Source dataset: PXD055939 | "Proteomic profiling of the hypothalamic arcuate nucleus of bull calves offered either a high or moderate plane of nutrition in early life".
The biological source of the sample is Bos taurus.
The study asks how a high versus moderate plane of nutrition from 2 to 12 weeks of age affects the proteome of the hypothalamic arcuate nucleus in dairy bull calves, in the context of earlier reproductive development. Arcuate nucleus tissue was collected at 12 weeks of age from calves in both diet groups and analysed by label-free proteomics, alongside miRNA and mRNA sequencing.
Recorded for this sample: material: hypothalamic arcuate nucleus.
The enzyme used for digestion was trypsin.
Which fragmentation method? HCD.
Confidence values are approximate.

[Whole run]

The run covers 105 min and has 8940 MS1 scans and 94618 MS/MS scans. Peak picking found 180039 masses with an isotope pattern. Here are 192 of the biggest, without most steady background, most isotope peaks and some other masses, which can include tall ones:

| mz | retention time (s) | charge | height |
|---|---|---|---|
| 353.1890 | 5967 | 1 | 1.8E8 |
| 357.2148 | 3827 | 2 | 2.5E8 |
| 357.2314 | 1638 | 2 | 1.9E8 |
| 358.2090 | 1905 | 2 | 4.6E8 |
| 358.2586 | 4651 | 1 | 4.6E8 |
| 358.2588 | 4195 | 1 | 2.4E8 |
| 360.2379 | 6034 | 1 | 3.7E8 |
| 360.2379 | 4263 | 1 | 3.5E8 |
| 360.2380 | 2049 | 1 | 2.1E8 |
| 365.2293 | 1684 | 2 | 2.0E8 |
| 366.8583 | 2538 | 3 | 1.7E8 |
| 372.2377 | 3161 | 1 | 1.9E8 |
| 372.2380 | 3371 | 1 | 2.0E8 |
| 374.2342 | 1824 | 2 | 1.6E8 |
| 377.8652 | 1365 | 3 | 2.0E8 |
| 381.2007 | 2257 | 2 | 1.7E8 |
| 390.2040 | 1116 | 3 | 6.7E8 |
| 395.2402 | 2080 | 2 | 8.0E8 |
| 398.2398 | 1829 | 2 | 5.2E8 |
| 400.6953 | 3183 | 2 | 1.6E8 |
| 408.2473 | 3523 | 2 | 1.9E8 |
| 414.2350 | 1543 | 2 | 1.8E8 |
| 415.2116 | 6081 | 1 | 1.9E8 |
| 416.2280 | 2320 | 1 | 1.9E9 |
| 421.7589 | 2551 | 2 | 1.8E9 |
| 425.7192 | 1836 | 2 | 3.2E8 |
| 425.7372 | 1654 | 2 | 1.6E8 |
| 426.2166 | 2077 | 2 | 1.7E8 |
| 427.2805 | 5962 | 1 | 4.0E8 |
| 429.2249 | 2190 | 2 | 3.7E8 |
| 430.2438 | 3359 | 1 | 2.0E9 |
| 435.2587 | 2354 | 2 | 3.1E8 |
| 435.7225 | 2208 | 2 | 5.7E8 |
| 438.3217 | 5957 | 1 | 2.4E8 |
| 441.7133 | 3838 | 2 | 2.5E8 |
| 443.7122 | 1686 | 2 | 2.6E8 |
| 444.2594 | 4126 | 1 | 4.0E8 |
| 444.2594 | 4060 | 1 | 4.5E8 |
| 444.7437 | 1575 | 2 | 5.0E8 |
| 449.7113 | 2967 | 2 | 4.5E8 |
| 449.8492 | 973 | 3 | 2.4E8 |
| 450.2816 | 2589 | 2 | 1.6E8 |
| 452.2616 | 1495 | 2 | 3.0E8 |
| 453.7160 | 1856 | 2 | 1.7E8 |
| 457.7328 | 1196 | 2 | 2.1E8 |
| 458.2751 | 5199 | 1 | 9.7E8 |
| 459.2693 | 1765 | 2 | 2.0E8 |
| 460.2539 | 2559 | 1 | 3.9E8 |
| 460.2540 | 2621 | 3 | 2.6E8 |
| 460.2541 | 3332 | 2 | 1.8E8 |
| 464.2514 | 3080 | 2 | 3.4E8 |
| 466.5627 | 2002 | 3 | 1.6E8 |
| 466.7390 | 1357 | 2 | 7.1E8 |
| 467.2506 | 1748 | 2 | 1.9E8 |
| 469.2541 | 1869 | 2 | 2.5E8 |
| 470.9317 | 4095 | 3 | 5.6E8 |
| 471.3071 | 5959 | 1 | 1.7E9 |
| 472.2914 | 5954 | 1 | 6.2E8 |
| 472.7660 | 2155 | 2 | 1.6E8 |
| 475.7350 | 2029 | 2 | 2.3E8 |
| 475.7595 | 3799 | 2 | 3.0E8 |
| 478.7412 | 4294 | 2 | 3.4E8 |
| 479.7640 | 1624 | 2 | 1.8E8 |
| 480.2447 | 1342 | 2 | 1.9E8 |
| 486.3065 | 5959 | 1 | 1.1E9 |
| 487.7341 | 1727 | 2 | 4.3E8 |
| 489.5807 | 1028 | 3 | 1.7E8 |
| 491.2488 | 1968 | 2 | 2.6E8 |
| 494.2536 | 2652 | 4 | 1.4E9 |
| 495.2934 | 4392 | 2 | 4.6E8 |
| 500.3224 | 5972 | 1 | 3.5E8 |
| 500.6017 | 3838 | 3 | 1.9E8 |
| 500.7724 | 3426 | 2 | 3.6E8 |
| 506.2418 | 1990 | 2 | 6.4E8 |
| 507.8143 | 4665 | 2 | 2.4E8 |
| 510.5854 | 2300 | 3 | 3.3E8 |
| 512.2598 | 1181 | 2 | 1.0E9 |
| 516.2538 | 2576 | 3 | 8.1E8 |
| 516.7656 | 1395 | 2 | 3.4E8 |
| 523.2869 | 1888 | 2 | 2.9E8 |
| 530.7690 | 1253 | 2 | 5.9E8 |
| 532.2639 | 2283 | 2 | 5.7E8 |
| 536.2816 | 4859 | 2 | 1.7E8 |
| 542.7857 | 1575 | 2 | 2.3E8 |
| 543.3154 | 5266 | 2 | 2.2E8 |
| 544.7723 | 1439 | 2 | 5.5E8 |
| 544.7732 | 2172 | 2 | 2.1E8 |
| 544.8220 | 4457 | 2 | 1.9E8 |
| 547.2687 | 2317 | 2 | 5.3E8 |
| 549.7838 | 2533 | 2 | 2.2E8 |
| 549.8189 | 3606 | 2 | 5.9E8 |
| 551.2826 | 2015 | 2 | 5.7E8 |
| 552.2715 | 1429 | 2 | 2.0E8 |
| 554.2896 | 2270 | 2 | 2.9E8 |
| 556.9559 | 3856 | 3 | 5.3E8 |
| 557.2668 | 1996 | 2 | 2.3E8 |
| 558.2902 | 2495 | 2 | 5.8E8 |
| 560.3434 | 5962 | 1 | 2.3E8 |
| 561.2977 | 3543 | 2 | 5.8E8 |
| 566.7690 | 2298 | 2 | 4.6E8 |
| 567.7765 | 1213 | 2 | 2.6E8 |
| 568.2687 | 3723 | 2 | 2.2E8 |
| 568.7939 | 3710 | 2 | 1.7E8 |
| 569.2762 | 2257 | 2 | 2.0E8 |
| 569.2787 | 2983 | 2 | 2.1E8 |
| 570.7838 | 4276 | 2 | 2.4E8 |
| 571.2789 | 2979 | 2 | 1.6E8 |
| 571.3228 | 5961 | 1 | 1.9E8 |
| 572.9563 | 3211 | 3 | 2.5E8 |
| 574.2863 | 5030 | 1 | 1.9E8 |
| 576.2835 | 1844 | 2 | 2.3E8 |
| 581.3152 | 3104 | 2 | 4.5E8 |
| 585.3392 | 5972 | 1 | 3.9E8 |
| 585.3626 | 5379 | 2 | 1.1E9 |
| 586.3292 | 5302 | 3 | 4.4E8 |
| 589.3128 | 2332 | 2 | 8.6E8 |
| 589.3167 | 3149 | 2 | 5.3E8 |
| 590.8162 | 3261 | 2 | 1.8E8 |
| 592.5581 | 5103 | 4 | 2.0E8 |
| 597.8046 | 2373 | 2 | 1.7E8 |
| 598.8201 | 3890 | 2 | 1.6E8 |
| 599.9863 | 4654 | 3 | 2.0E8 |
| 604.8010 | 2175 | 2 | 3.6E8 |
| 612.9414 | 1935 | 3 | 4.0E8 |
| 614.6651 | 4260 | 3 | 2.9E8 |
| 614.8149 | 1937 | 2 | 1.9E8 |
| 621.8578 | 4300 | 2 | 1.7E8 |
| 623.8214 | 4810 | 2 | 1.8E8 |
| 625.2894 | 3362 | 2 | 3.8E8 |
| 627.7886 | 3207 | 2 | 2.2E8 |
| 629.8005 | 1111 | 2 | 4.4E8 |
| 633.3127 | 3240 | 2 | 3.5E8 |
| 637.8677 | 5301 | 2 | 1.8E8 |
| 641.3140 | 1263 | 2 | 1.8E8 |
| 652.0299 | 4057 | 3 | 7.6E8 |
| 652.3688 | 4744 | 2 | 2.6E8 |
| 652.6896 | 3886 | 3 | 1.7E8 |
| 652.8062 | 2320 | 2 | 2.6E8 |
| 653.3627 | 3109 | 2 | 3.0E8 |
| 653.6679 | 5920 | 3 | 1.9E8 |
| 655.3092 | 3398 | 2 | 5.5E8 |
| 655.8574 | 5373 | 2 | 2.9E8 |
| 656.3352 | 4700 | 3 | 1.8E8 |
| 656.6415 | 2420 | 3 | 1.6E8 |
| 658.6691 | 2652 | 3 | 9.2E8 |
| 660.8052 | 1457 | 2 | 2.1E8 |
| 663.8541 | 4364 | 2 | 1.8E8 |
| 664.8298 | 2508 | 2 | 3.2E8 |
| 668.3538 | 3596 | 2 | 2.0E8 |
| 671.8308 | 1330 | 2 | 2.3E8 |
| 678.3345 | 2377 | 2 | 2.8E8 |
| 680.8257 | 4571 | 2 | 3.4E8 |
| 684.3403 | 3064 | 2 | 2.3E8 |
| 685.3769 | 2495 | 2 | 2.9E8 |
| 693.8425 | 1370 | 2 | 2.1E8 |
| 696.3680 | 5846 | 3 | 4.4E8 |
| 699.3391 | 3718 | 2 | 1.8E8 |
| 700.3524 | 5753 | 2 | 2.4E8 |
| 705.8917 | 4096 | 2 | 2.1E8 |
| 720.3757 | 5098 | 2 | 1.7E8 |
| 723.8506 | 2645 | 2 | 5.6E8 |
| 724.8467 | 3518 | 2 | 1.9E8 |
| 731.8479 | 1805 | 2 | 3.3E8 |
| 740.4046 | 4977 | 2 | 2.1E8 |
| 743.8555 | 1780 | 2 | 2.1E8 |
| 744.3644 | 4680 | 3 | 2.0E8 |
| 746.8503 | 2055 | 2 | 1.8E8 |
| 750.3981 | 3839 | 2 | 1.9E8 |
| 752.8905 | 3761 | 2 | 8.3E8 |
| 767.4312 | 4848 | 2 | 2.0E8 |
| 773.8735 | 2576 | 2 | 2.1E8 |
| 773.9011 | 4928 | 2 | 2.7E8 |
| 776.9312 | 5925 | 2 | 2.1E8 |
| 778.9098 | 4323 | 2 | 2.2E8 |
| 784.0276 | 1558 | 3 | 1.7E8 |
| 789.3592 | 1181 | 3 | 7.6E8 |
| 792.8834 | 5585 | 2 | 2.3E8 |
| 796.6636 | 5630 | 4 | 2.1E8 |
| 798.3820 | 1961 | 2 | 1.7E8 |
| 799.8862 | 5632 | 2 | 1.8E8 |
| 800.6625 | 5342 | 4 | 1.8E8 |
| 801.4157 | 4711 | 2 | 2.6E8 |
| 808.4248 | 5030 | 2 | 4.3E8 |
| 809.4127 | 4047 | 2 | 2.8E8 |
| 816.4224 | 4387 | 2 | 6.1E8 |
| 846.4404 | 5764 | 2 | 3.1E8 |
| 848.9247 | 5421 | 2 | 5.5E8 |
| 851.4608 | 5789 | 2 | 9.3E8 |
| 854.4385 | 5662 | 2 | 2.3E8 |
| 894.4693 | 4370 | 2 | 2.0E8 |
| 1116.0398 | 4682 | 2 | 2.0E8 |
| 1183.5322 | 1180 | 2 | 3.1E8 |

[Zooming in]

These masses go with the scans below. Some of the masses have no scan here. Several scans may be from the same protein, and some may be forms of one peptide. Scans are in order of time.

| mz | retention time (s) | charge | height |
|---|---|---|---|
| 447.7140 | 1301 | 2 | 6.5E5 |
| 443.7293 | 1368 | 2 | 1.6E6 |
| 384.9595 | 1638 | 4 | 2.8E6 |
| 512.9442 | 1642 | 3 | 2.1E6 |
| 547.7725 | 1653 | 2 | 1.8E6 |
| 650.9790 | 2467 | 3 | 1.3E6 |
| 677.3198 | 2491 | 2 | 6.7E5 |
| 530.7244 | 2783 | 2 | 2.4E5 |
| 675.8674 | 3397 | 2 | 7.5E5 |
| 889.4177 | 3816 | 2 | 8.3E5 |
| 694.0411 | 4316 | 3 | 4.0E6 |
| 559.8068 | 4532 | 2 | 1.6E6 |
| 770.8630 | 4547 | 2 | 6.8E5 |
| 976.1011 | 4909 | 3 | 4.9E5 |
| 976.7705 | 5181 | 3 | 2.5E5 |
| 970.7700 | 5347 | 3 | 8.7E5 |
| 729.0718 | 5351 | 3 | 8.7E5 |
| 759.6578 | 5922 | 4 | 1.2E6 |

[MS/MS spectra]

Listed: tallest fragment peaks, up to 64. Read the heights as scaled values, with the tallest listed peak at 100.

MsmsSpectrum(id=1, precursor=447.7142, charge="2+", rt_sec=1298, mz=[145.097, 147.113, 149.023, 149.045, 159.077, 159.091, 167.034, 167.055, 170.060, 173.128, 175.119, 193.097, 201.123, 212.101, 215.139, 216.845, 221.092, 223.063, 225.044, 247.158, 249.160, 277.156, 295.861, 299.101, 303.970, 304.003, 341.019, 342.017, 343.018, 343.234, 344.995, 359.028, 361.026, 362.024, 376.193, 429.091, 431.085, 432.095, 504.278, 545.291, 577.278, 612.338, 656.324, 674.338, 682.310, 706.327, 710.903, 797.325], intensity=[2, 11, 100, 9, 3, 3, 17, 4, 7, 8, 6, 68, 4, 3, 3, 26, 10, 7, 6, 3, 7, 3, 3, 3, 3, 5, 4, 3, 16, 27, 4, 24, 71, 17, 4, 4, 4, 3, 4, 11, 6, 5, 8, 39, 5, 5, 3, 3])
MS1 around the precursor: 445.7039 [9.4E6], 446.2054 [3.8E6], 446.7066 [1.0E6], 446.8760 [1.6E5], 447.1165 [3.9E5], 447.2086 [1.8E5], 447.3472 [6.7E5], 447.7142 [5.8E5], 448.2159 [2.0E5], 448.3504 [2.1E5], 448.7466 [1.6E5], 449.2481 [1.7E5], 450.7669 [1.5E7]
Annotation: 147.113 = y1, 193.097 = a2, 221.092 = b2, 343.234 = y3, 545.291 = y5, 656.324 = y6-H2O, 674.338 = y6
Candidates:
  GYESDPVK (almost certain, 98%)

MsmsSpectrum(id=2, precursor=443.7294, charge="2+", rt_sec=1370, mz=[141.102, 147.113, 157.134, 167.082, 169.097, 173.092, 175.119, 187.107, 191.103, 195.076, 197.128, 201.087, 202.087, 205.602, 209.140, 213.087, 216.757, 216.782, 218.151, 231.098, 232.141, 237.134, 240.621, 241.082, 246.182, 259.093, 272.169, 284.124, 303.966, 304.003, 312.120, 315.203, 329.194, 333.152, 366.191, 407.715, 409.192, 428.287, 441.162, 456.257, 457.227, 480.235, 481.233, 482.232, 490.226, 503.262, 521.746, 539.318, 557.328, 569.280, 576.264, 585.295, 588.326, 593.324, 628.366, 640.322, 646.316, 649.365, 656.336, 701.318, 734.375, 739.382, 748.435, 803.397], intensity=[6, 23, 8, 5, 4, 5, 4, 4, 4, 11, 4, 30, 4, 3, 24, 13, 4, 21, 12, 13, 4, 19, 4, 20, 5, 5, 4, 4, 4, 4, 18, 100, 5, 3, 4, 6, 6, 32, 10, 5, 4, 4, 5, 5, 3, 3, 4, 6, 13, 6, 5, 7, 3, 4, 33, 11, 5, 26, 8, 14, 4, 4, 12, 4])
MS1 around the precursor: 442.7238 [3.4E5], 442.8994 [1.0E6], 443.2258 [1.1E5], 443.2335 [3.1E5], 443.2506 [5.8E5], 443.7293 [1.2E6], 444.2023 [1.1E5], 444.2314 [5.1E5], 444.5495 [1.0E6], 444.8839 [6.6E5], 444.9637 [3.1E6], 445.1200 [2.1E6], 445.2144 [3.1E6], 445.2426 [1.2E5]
Annotation: 141.102 = internal-PA-CO, 147.113 = y1, 169.097 = internal-PA, 173.092 = internal-EA-CO, 201.087 = internal-EA, 218.151 = y2, 231.098 = a2, 241.082 = b2-H2O, 259.093 = b2, 312.120 = b3-H2O, 315.203 = y3, 428.287 = y4, 441.162 = b4-H2O, 539.318 = y5-H2O, 557.328 = y5, 628.366 = y6
Candidates:
  EEAEIPAK (almost certain, 99%)

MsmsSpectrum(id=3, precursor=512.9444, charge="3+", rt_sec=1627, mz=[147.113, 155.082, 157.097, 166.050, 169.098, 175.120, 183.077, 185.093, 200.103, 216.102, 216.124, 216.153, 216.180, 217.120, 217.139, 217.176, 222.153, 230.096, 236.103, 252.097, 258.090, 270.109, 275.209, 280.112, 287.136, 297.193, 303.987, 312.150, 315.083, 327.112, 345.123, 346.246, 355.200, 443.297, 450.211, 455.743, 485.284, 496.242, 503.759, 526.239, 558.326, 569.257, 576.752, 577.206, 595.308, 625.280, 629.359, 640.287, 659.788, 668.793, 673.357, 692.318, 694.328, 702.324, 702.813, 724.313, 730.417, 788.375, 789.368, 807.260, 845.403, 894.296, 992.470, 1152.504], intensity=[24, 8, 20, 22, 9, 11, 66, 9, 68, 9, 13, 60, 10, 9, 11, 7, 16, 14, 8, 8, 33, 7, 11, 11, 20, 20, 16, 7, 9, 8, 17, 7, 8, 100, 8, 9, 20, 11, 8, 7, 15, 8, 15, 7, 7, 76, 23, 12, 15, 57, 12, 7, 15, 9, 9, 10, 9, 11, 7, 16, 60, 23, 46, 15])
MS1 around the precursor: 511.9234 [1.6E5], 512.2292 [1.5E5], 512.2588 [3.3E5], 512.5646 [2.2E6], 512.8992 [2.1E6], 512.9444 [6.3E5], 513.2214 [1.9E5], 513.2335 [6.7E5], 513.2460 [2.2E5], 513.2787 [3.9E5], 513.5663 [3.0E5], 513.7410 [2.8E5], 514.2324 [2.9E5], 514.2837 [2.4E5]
Annotation: 147.113 = y1, 275.209 = y2, 312.150 = b5²⁺, 526.239 = b4, 629.359 = y5, 694.328 = b6, 730.417 = y6
Candidates:
  PHQYPALTPEQKK (highly likely, 90%)
Probably mixed in: AQSPC(+57.02)FGDDDPAKK, charge 3, m/z 512.56; its peaks: 200.103 = b2, 287.136 = b3, 346.246 = y3, 443.297 = y4, 558.326 = y5, 788.375 = y7, 845.403 = y8, 992.470 = y9, 1152.504 = y10

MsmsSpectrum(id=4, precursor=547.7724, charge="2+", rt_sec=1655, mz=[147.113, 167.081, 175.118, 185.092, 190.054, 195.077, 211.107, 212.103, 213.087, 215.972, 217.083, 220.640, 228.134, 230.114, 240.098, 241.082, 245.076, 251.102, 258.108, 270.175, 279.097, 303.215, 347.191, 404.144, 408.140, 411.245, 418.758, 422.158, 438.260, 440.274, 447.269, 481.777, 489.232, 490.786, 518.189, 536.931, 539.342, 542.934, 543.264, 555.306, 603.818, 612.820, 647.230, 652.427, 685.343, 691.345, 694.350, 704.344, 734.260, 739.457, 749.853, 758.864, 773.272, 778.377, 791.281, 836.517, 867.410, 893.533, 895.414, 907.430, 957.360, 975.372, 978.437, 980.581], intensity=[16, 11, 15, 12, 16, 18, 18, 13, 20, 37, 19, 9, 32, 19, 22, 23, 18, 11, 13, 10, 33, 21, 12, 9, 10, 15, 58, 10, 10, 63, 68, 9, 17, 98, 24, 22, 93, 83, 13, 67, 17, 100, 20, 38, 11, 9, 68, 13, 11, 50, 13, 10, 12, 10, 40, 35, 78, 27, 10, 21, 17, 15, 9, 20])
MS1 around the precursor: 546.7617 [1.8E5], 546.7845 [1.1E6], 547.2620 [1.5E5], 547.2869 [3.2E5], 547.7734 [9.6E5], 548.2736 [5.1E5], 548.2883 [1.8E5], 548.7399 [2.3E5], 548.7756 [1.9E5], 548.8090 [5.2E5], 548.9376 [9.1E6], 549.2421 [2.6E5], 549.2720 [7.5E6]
Annotation: 147.113 = y1, 211.107 = b2-NH3, 228.134 = b2, 347.191 = y3, 489.232 = y8-H2O²⁺, 704.344 = y6, 867.410 = y7, 978.437 = y8-NH3
Candidates:
  VQYEEVAEK (highly likely, 90%)

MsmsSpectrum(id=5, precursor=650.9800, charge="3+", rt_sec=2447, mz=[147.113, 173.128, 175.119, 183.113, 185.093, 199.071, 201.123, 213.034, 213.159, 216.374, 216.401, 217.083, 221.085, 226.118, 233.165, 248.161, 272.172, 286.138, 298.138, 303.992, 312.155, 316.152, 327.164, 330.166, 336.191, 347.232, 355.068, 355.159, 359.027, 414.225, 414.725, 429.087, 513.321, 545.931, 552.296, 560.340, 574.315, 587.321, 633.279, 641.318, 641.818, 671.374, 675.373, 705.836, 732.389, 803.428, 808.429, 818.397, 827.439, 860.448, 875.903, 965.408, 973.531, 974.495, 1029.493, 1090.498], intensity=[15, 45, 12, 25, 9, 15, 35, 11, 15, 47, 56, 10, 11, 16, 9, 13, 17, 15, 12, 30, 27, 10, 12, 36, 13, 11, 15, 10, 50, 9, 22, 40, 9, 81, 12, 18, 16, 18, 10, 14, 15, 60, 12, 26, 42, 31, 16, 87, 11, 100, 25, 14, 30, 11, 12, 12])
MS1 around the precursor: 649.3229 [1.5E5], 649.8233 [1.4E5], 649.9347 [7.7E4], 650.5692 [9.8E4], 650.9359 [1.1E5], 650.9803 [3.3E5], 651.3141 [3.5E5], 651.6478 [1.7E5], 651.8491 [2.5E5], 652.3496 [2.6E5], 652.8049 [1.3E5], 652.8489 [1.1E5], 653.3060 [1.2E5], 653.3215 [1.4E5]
Annotation: 147.113 = y1, 173.128 = a2, 183.113 = b2-H2O, 201.123 = b2, 298.138 = b3-H2O, 316.152 = b3, 336.191 = y7²⁺, 355.159 = internal-PQE, 545.931 = y15³⁺, 574.315 = y6, 641.318 = y12²⁺, 641.818 = y12²⁺+i, 671.374 = y7, 705.836 = y13²⁺, 808.429 = y8, 818.397 = y15²⁺, 875.903 = y16²⁺
Candidates:
  VTDPQEAEC(+57.02)LHPPVSSGK (highly likely, 90%)

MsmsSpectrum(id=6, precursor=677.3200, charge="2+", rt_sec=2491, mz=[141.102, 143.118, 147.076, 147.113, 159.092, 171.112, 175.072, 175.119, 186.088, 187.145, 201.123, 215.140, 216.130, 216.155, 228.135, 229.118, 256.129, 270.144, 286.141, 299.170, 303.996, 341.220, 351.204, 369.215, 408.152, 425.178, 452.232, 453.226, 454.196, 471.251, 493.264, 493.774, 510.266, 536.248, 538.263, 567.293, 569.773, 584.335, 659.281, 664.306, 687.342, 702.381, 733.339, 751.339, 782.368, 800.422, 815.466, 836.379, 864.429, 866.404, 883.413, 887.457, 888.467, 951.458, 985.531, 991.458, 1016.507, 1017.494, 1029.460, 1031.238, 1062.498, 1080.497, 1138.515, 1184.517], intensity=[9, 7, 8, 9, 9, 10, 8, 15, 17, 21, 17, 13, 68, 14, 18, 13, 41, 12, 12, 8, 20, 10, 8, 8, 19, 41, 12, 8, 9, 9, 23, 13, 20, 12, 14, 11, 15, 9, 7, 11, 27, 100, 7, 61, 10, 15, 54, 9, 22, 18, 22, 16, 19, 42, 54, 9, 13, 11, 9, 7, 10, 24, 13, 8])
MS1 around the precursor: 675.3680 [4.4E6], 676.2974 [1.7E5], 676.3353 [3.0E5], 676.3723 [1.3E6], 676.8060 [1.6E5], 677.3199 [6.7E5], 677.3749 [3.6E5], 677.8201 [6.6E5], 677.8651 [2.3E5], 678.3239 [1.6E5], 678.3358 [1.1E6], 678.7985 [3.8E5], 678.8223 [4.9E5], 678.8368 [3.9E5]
Annotation: 147.076 = a2, 175.072 = b2, 175.119 = y1, 256.129 = b3-H2O, 536.248 = y4, 664.306 = y5, 687.342 = y6-CH4SO, 733.339 = y6-H2O, 751.339 = y6, 800.422 = y7-CH4SO, 864.429 = y7, 887.457 = y8-CH4SO, 951.458 = y8, 1016.507 = y9-CH4SO, 1062.498 = y9-H2O, 1080.497 = y9
Candidates:
  SSVESLSQDVM(+15.99)R (almost certain, 99%)
Probably mixed in: VADWTGATYQDK, charge 2, m/z 677.82; its peaks: 147.113 = y1, 171.112 = b2, 286.141 = b3, 782.368 = y7, 883.413 = y8, 1184.517 = y10

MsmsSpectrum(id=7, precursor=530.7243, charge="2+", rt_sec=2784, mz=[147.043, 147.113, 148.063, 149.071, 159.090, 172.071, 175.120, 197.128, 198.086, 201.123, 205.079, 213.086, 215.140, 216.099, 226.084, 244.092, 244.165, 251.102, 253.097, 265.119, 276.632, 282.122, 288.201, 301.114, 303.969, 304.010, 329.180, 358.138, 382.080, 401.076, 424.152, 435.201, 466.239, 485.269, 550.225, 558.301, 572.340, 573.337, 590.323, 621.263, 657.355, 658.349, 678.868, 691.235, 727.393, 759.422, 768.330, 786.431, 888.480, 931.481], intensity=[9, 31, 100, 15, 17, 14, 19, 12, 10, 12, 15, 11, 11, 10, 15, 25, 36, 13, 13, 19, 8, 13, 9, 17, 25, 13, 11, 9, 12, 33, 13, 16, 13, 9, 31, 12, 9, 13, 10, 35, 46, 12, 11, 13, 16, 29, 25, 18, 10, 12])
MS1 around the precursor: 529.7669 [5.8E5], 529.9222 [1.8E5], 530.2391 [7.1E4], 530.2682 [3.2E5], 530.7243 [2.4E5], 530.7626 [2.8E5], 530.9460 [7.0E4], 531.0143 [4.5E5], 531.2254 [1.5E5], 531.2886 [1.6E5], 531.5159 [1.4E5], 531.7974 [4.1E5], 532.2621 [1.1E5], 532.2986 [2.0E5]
Annotation: 175.120 = y1, 265.119 = a2, 435.201 = y3, 550.225 = y4, 621.263 = y5, 768.330 = y6
Candidates:
  EYFADMER (highly likely, 90%)

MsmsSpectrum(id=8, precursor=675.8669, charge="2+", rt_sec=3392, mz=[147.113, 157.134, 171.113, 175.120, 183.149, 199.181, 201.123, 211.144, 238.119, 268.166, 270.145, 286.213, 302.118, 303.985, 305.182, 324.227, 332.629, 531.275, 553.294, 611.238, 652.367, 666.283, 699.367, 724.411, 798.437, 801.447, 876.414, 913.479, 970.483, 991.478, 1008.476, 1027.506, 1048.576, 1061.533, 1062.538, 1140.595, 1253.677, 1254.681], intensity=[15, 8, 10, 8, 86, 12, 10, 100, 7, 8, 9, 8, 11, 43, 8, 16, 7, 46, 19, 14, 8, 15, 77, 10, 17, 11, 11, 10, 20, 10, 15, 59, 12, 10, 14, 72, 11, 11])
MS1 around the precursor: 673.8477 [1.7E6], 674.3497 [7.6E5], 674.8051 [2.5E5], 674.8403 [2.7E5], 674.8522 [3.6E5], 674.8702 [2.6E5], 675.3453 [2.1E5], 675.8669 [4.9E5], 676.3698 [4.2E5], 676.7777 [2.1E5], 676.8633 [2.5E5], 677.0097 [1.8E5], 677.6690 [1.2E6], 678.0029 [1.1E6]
Annotation: 147.113 = y1, 171.113 = internal-LG, 183.149 = a2, 211.144 = b2, 268.166 = internal-VPA, 305.182 = y3, 324.227 = b3, 531.275 = y5, 553.294 = b6, 652.367 = b7, 699.367 = y7, 798.437 = y8, 970.483 = y10, 1027.506 = y11, 1140.595 = y12, 1253.677 = y13, 1254.681 = y13+i
Candidates:
  PLLGGDVPAPEGTK (almost certain, 99%)

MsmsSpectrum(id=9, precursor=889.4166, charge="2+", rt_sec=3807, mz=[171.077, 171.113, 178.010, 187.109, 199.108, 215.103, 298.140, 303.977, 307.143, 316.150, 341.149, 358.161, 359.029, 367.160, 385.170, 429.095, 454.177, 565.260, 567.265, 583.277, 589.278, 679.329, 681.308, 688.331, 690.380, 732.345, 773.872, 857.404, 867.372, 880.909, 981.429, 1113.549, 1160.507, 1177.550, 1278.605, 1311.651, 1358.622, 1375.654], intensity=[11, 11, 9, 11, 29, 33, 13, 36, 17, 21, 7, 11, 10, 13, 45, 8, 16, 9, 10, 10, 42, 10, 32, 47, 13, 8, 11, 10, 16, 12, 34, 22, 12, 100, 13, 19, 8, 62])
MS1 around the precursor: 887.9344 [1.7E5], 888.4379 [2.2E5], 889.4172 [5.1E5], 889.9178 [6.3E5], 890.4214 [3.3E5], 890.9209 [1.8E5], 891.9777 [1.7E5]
Annotation: 171.113 = internal-PT-CO, 187.109 = a2, 199.108 = internal-PT, 215.103 = b2, 298.140 = b3-H2O, 307.143 = y2, 316.150 = b3, 385.170 = b4-H2O, 454.177 = y3, 567.265 = y4, 583.277 = b6-H2O, 589.278 = y9²⁺, 679.329 = y11-H2O²⁺, 681.308 = y5, 688.331 = y11²⁺, 880.909 = p-NH3²⁺, 981.429 = y7, 1113.549 = y9-CH4SO, 1177.550 = y9, 1278.605 = y10, 1311.651 = y11-CH4SO, 1358.622 = y11-NH3, 1375.654 = y11
Candidates:
  VDTSPTPVNWNLM(+15.99)C(+57.02)K (almost certain, 99%)

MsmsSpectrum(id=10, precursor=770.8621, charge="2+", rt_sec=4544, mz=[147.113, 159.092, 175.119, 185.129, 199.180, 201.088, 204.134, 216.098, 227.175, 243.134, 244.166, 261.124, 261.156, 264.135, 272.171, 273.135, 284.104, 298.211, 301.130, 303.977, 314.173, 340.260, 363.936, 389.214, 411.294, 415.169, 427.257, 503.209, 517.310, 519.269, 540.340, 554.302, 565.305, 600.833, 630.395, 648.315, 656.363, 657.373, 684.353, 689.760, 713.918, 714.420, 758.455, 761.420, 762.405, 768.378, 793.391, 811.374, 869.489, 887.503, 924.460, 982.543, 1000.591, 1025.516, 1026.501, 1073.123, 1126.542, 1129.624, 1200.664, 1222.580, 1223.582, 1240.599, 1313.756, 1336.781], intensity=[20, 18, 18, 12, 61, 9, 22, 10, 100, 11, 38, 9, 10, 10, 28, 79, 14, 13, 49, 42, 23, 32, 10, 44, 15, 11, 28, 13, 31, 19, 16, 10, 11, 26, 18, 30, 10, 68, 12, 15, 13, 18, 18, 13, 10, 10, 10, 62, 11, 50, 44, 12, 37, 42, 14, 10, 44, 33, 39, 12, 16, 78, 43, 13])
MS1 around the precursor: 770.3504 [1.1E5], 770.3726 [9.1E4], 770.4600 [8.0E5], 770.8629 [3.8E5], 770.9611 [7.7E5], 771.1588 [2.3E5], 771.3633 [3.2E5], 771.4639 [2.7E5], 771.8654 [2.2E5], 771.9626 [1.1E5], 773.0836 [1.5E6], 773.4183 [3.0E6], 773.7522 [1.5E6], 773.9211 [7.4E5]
Annotation: 159.092 = imm(W), 175.119 = y1, 273.135 = a2, 284.104 = b2-NH3, 301.130 = b2, 415.169 = b3, 519.269 = y4, 648.315 = y5, 811.374 = y6, 924.460 = y7, 1025.516 = y8, 1126.542 = y9, 1222.580 = y10-H2O, 1223.582 = y10-NH3, 1240.599 = y10
Candidates:
  NWNTTLYEGTWR (almost certain, 99%)
Probably mixed in: ILLAELEQLKGQGK, charge 2, m/z 770.46; its peaks: 147.113 = y1, 204.134 = y2, 227.175 = b2, 340.260 = b3, 389.214 = y4, 411.294 = b4, 517.310 = y5, 540.340 = b5, 630.395 = y6, 758.455 = y7, 887.503 = y8, 1129.624 = y10, 1200.664 = y11, 1336.781 = b12

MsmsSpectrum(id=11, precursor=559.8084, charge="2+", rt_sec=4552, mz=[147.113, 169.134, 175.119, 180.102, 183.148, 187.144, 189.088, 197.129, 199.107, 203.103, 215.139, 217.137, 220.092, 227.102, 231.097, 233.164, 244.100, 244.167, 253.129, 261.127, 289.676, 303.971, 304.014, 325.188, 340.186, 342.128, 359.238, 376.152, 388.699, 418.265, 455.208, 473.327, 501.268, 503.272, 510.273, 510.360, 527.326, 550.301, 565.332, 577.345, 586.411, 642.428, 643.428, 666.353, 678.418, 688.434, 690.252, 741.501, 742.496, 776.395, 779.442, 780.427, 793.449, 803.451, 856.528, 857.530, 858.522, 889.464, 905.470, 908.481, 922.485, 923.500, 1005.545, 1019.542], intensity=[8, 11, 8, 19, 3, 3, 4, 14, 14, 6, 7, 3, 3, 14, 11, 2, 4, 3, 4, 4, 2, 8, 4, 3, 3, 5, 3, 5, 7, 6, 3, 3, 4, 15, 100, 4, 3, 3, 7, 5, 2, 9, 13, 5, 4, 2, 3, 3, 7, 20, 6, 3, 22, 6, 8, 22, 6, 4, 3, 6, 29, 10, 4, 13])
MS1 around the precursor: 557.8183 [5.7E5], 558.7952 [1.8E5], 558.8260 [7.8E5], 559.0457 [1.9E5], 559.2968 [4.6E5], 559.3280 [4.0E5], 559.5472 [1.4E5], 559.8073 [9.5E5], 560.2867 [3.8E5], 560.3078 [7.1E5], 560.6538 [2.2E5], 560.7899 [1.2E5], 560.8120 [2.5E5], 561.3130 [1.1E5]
Annotation: 147.113 = y1, 169.134 = a2, 197.129 = b2, 199.107 = internal-PE-CO, 227.102 = internal-PE, 342.128 = internal-PED, 418.265 = y4, 501.268 = y9-H2O²⁺, 510.273 = y9²⁺, 565.332 = y5, 678.418 = y6, 793.449 = y7, 905.470 = y8-NH3, 922.485 = y8, 1019.542 = y9
Candidates:
  VPEDLFTGLK (almost certain, 99%)

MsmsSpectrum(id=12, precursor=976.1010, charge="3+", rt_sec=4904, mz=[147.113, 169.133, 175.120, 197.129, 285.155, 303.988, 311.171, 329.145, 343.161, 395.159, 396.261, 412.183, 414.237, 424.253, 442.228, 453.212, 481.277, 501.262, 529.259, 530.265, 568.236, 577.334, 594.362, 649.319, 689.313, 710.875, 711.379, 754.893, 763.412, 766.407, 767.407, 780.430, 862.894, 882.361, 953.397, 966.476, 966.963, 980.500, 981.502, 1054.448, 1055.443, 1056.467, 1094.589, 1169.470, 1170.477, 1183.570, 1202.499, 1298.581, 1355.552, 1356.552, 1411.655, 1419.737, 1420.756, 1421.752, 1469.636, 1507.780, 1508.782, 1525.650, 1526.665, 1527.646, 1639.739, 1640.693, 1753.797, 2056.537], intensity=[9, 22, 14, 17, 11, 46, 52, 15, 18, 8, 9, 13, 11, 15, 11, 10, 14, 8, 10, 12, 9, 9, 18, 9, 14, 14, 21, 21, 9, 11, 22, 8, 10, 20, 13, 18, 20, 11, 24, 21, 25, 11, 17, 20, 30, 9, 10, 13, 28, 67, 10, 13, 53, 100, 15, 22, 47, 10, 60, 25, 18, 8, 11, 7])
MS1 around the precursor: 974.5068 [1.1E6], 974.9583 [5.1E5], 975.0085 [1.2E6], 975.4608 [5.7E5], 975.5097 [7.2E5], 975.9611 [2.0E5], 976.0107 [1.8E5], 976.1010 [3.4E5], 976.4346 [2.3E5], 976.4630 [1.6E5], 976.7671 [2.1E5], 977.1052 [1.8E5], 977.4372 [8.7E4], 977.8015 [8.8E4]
Annotation: 147.113 = y1, 501.262 = y4-NH3, 649.319 = y5, 711.379 = b6, 862.894 = y14²⁺, 1183.570 = y9, 1202.499 = b10, 1298.581 = y10, 1411.655 = y11
Candidates:
  LENKPEDDM(+15.99)NPSELDEEYLMELEK (highly likely, 90%)

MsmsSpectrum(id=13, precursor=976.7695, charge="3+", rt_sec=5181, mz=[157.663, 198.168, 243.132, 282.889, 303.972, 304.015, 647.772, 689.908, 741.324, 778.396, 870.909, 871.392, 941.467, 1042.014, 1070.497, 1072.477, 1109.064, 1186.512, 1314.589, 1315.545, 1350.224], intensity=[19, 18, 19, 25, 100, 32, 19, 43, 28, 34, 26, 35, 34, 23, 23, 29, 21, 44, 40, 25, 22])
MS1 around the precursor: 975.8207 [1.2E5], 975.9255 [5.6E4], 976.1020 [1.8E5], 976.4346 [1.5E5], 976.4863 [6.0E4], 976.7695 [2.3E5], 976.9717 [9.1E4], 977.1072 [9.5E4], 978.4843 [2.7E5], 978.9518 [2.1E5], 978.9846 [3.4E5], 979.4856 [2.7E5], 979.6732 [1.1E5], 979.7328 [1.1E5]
Annotation: 243.132 = b2, 741.324 = b13-H2O²⁺, 778.396 = y6, 870.909 = y14²⁺, 941.467 = y7, 1070.497 = y8, 1072.477 = b9, 1186.512 = b10, 1314.589 = y10
Candidates:
  LENKPEDDMNPSELDEEYLM(+15.99)ELEK selected as M+2 (highly likely, 90%)

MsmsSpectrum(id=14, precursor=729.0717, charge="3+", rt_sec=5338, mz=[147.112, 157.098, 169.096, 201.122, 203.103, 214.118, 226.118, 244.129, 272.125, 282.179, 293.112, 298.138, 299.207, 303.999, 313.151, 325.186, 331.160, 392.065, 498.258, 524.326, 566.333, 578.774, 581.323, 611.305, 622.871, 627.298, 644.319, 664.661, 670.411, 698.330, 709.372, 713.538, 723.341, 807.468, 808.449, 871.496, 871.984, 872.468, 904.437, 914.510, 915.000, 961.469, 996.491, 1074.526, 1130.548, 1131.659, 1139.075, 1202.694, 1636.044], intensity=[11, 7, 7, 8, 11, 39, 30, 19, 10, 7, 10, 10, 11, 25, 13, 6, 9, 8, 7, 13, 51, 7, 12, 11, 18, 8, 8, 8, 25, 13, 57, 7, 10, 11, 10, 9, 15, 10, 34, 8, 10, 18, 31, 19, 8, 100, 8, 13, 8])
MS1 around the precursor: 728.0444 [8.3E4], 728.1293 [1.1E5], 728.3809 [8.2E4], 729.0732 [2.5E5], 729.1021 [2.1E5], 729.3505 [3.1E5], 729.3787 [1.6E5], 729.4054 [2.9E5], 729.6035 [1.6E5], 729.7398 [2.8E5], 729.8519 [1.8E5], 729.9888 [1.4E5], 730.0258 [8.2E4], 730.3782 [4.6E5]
Annotation: 226.118 = b3-H2O, 244.129 = b3, 282.179 = internal-API, 298.138 = internal-PAE, 566.333 = y10²⁺, 611.305 = internal-PAELEA, 709.372 = y6, 808.449 = y7, 915.000 = y17²⁺, 1131.659 = y10, 1202.694 = y11
Candidates:
  GSVISPAELEAPILVPHTAQR (highly likely, 90%)

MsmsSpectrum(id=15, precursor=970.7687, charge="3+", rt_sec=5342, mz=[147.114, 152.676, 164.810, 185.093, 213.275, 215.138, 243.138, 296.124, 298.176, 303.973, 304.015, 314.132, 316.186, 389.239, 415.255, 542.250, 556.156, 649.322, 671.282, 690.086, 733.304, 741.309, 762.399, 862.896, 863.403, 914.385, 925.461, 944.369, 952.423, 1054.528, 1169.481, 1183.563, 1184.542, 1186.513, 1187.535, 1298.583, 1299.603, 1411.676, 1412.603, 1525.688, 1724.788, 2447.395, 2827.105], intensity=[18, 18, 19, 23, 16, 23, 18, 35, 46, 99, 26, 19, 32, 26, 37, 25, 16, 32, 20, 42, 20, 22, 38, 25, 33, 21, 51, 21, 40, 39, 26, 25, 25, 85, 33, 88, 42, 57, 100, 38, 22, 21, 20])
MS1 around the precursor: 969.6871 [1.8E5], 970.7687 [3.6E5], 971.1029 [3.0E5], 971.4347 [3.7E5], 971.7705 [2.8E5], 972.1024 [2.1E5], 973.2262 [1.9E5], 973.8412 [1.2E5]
Against scan 12, this peptide measures about 16.00 Da lighter. Shared peaks include scan 12's y1, y5, y9, y10, y11 and y14²⁺. Moved by the same mass: scan 12's b10 to 1186.513.
Annotation: 147.114 = y1, 185.093 = internal-PS, 215.138 = a2, 243.138 = b2, 296.124 = internal-PSE-H2O, 314.132 = internal-PSE, 389.239 = y3, 542.250 = internal-PSELD, 649.322 = y5, 741.309 = b13-H2O²⁺, 762.399 = y6, 862.896 = y14²⁺, 863.403 = y14²⁺+i, 925.461 = y7, 1054.528 = y8, 1169.481 = b10-NH3, 1183.563 = y9, 1186.513 = b10, 1298.583 = y10, 1411.676 = y11, 1724.788 = y14
Candidates:
  LENKPEDDMNPSELDEEYLMELEK (highly likely, 90%)

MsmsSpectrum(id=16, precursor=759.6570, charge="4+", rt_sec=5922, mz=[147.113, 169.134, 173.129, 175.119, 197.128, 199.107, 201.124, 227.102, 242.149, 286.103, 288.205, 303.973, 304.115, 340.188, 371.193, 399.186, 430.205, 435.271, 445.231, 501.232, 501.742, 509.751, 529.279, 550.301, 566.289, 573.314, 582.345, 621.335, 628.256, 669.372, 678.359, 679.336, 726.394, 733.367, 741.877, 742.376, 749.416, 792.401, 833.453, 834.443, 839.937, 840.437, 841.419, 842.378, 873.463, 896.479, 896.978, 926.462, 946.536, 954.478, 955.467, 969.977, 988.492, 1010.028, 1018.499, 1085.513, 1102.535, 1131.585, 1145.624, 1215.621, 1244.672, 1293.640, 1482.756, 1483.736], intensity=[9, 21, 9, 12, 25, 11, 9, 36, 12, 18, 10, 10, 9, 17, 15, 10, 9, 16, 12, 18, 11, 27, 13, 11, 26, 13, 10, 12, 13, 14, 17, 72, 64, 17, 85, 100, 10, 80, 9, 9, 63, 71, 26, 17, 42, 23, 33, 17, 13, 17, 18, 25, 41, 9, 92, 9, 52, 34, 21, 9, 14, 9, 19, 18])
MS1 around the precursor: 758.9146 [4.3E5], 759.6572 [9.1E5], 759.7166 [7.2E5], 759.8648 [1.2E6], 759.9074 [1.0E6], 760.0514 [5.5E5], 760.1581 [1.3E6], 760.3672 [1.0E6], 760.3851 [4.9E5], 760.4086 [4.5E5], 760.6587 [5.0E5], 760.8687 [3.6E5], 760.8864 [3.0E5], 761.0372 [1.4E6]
Annotation: 147.113 = y1, 242.149 = internal-LAG, 340.188 = internal-PEL, 371.193 = internal-ADLA, 445.231 = b9²⁺, 501.232 = b10-NH3²⁺, 509.751 = b10²⁺, 529.279 = internal-PAFNV, 550.301 = b5, 566.289 = b11²⁺, 621.335 = b6, 678.359 = b7, 733.367 = y15-NH3²⁺, 741.877 = y15²⁺, 742.376 = y15²⁺+i, 792.401 = b8, 839.937 = y17²⁺, 840.437 = y17²⁺+i, 896.479 = y18²⁺, 896.978 = y18²⁺+i, 954.478 = y10, 1018.499 = b10, 1131.585 = b11, 1244.672 = b12, 1482.756 = y15
Candidates:
  HIADLAGNPELILPVPAFNVINGGSHAGNK (highly likely, 90%)
Probably mixed in: ESSLNDFGSFFLR, charge 2, m/z 759.86; its peaks: 175.119 = y1, 288.205 = y2, 304.115 = b3, 435.271 = y3, 582.345 = y4, 669.372 = y5, 726.394 = y6, 873.463 = y7, 988.492 = y8, 1102.535 = y9, 1215.621 = y10

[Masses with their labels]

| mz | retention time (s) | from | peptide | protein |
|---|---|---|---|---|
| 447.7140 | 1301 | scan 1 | GYESDPVK | TOP2B |
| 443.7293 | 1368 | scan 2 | EEAEIPAK | CAVIN3 |
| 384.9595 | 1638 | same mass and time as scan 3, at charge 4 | PHQYPALTPEQKK | ALDOA |
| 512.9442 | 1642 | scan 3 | PHQYPALTPEQKK | ALDOA |
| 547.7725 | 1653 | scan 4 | VQYEEVAEK | VPS52 |
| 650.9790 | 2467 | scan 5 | VTDPQEAEC(+57.02)LHPPVSSGK | TTC1 |
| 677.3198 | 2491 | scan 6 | SSVESLSQDVM(+15.99)R | VPS52 |
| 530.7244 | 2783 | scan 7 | EYFADMER | TOP2B |
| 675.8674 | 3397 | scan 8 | PLLGGDVPAPEGTK | CMIP |
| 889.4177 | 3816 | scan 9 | VDTSPTPVNWNLM(+15.99)C(+57.02)K | NDUFB8 |
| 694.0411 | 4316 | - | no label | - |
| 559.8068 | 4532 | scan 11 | VPEDLFTGLK | TTC1 |
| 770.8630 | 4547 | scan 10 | NWNTTLYEGTWR | CAPN1 |
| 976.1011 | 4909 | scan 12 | LENKPEDDM(+15.99)NPSELDEEYLMELEK | TTC1 |
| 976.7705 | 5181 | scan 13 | LENKPEDDMNPSELDEEYLM(+15.99)ELEK selected as M+2 | TTC1 |
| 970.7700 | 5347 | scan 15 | LENKPEDDMNPSELDEEYLMELEK | TTC1 |
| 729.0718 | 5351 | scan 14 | GSVISPAELEAPILVPHTAQR | VPS52 |
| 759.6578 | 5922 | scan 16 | HIADLAGNPELILPVPAFNVINGGSHAGNK | ENO3 |

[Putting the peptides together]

- Scans 1 and 7: 2 peptides of DNA topoisomerase 2 (TOP2B, A0AAA9T1Q6). These scans cover residues 641-648 and 1096-1103 of its 1614 residues.
- Scans 4, 6 and 14: 3 peptides of Vacuolar protein sorting-associated protein 52 homolog (VPS52, E1BDC9). These scans cover residues 310-318, 351-371 and 651-662 of its 701 residues.
- Scans 5, 11, 12, 13 and 15: 3 peptides of Tetratricopeptide repeat protein 1 (TTC1, Q3ZBR5). These scans cover residues 9-36 and 79-102 of its 292 residues.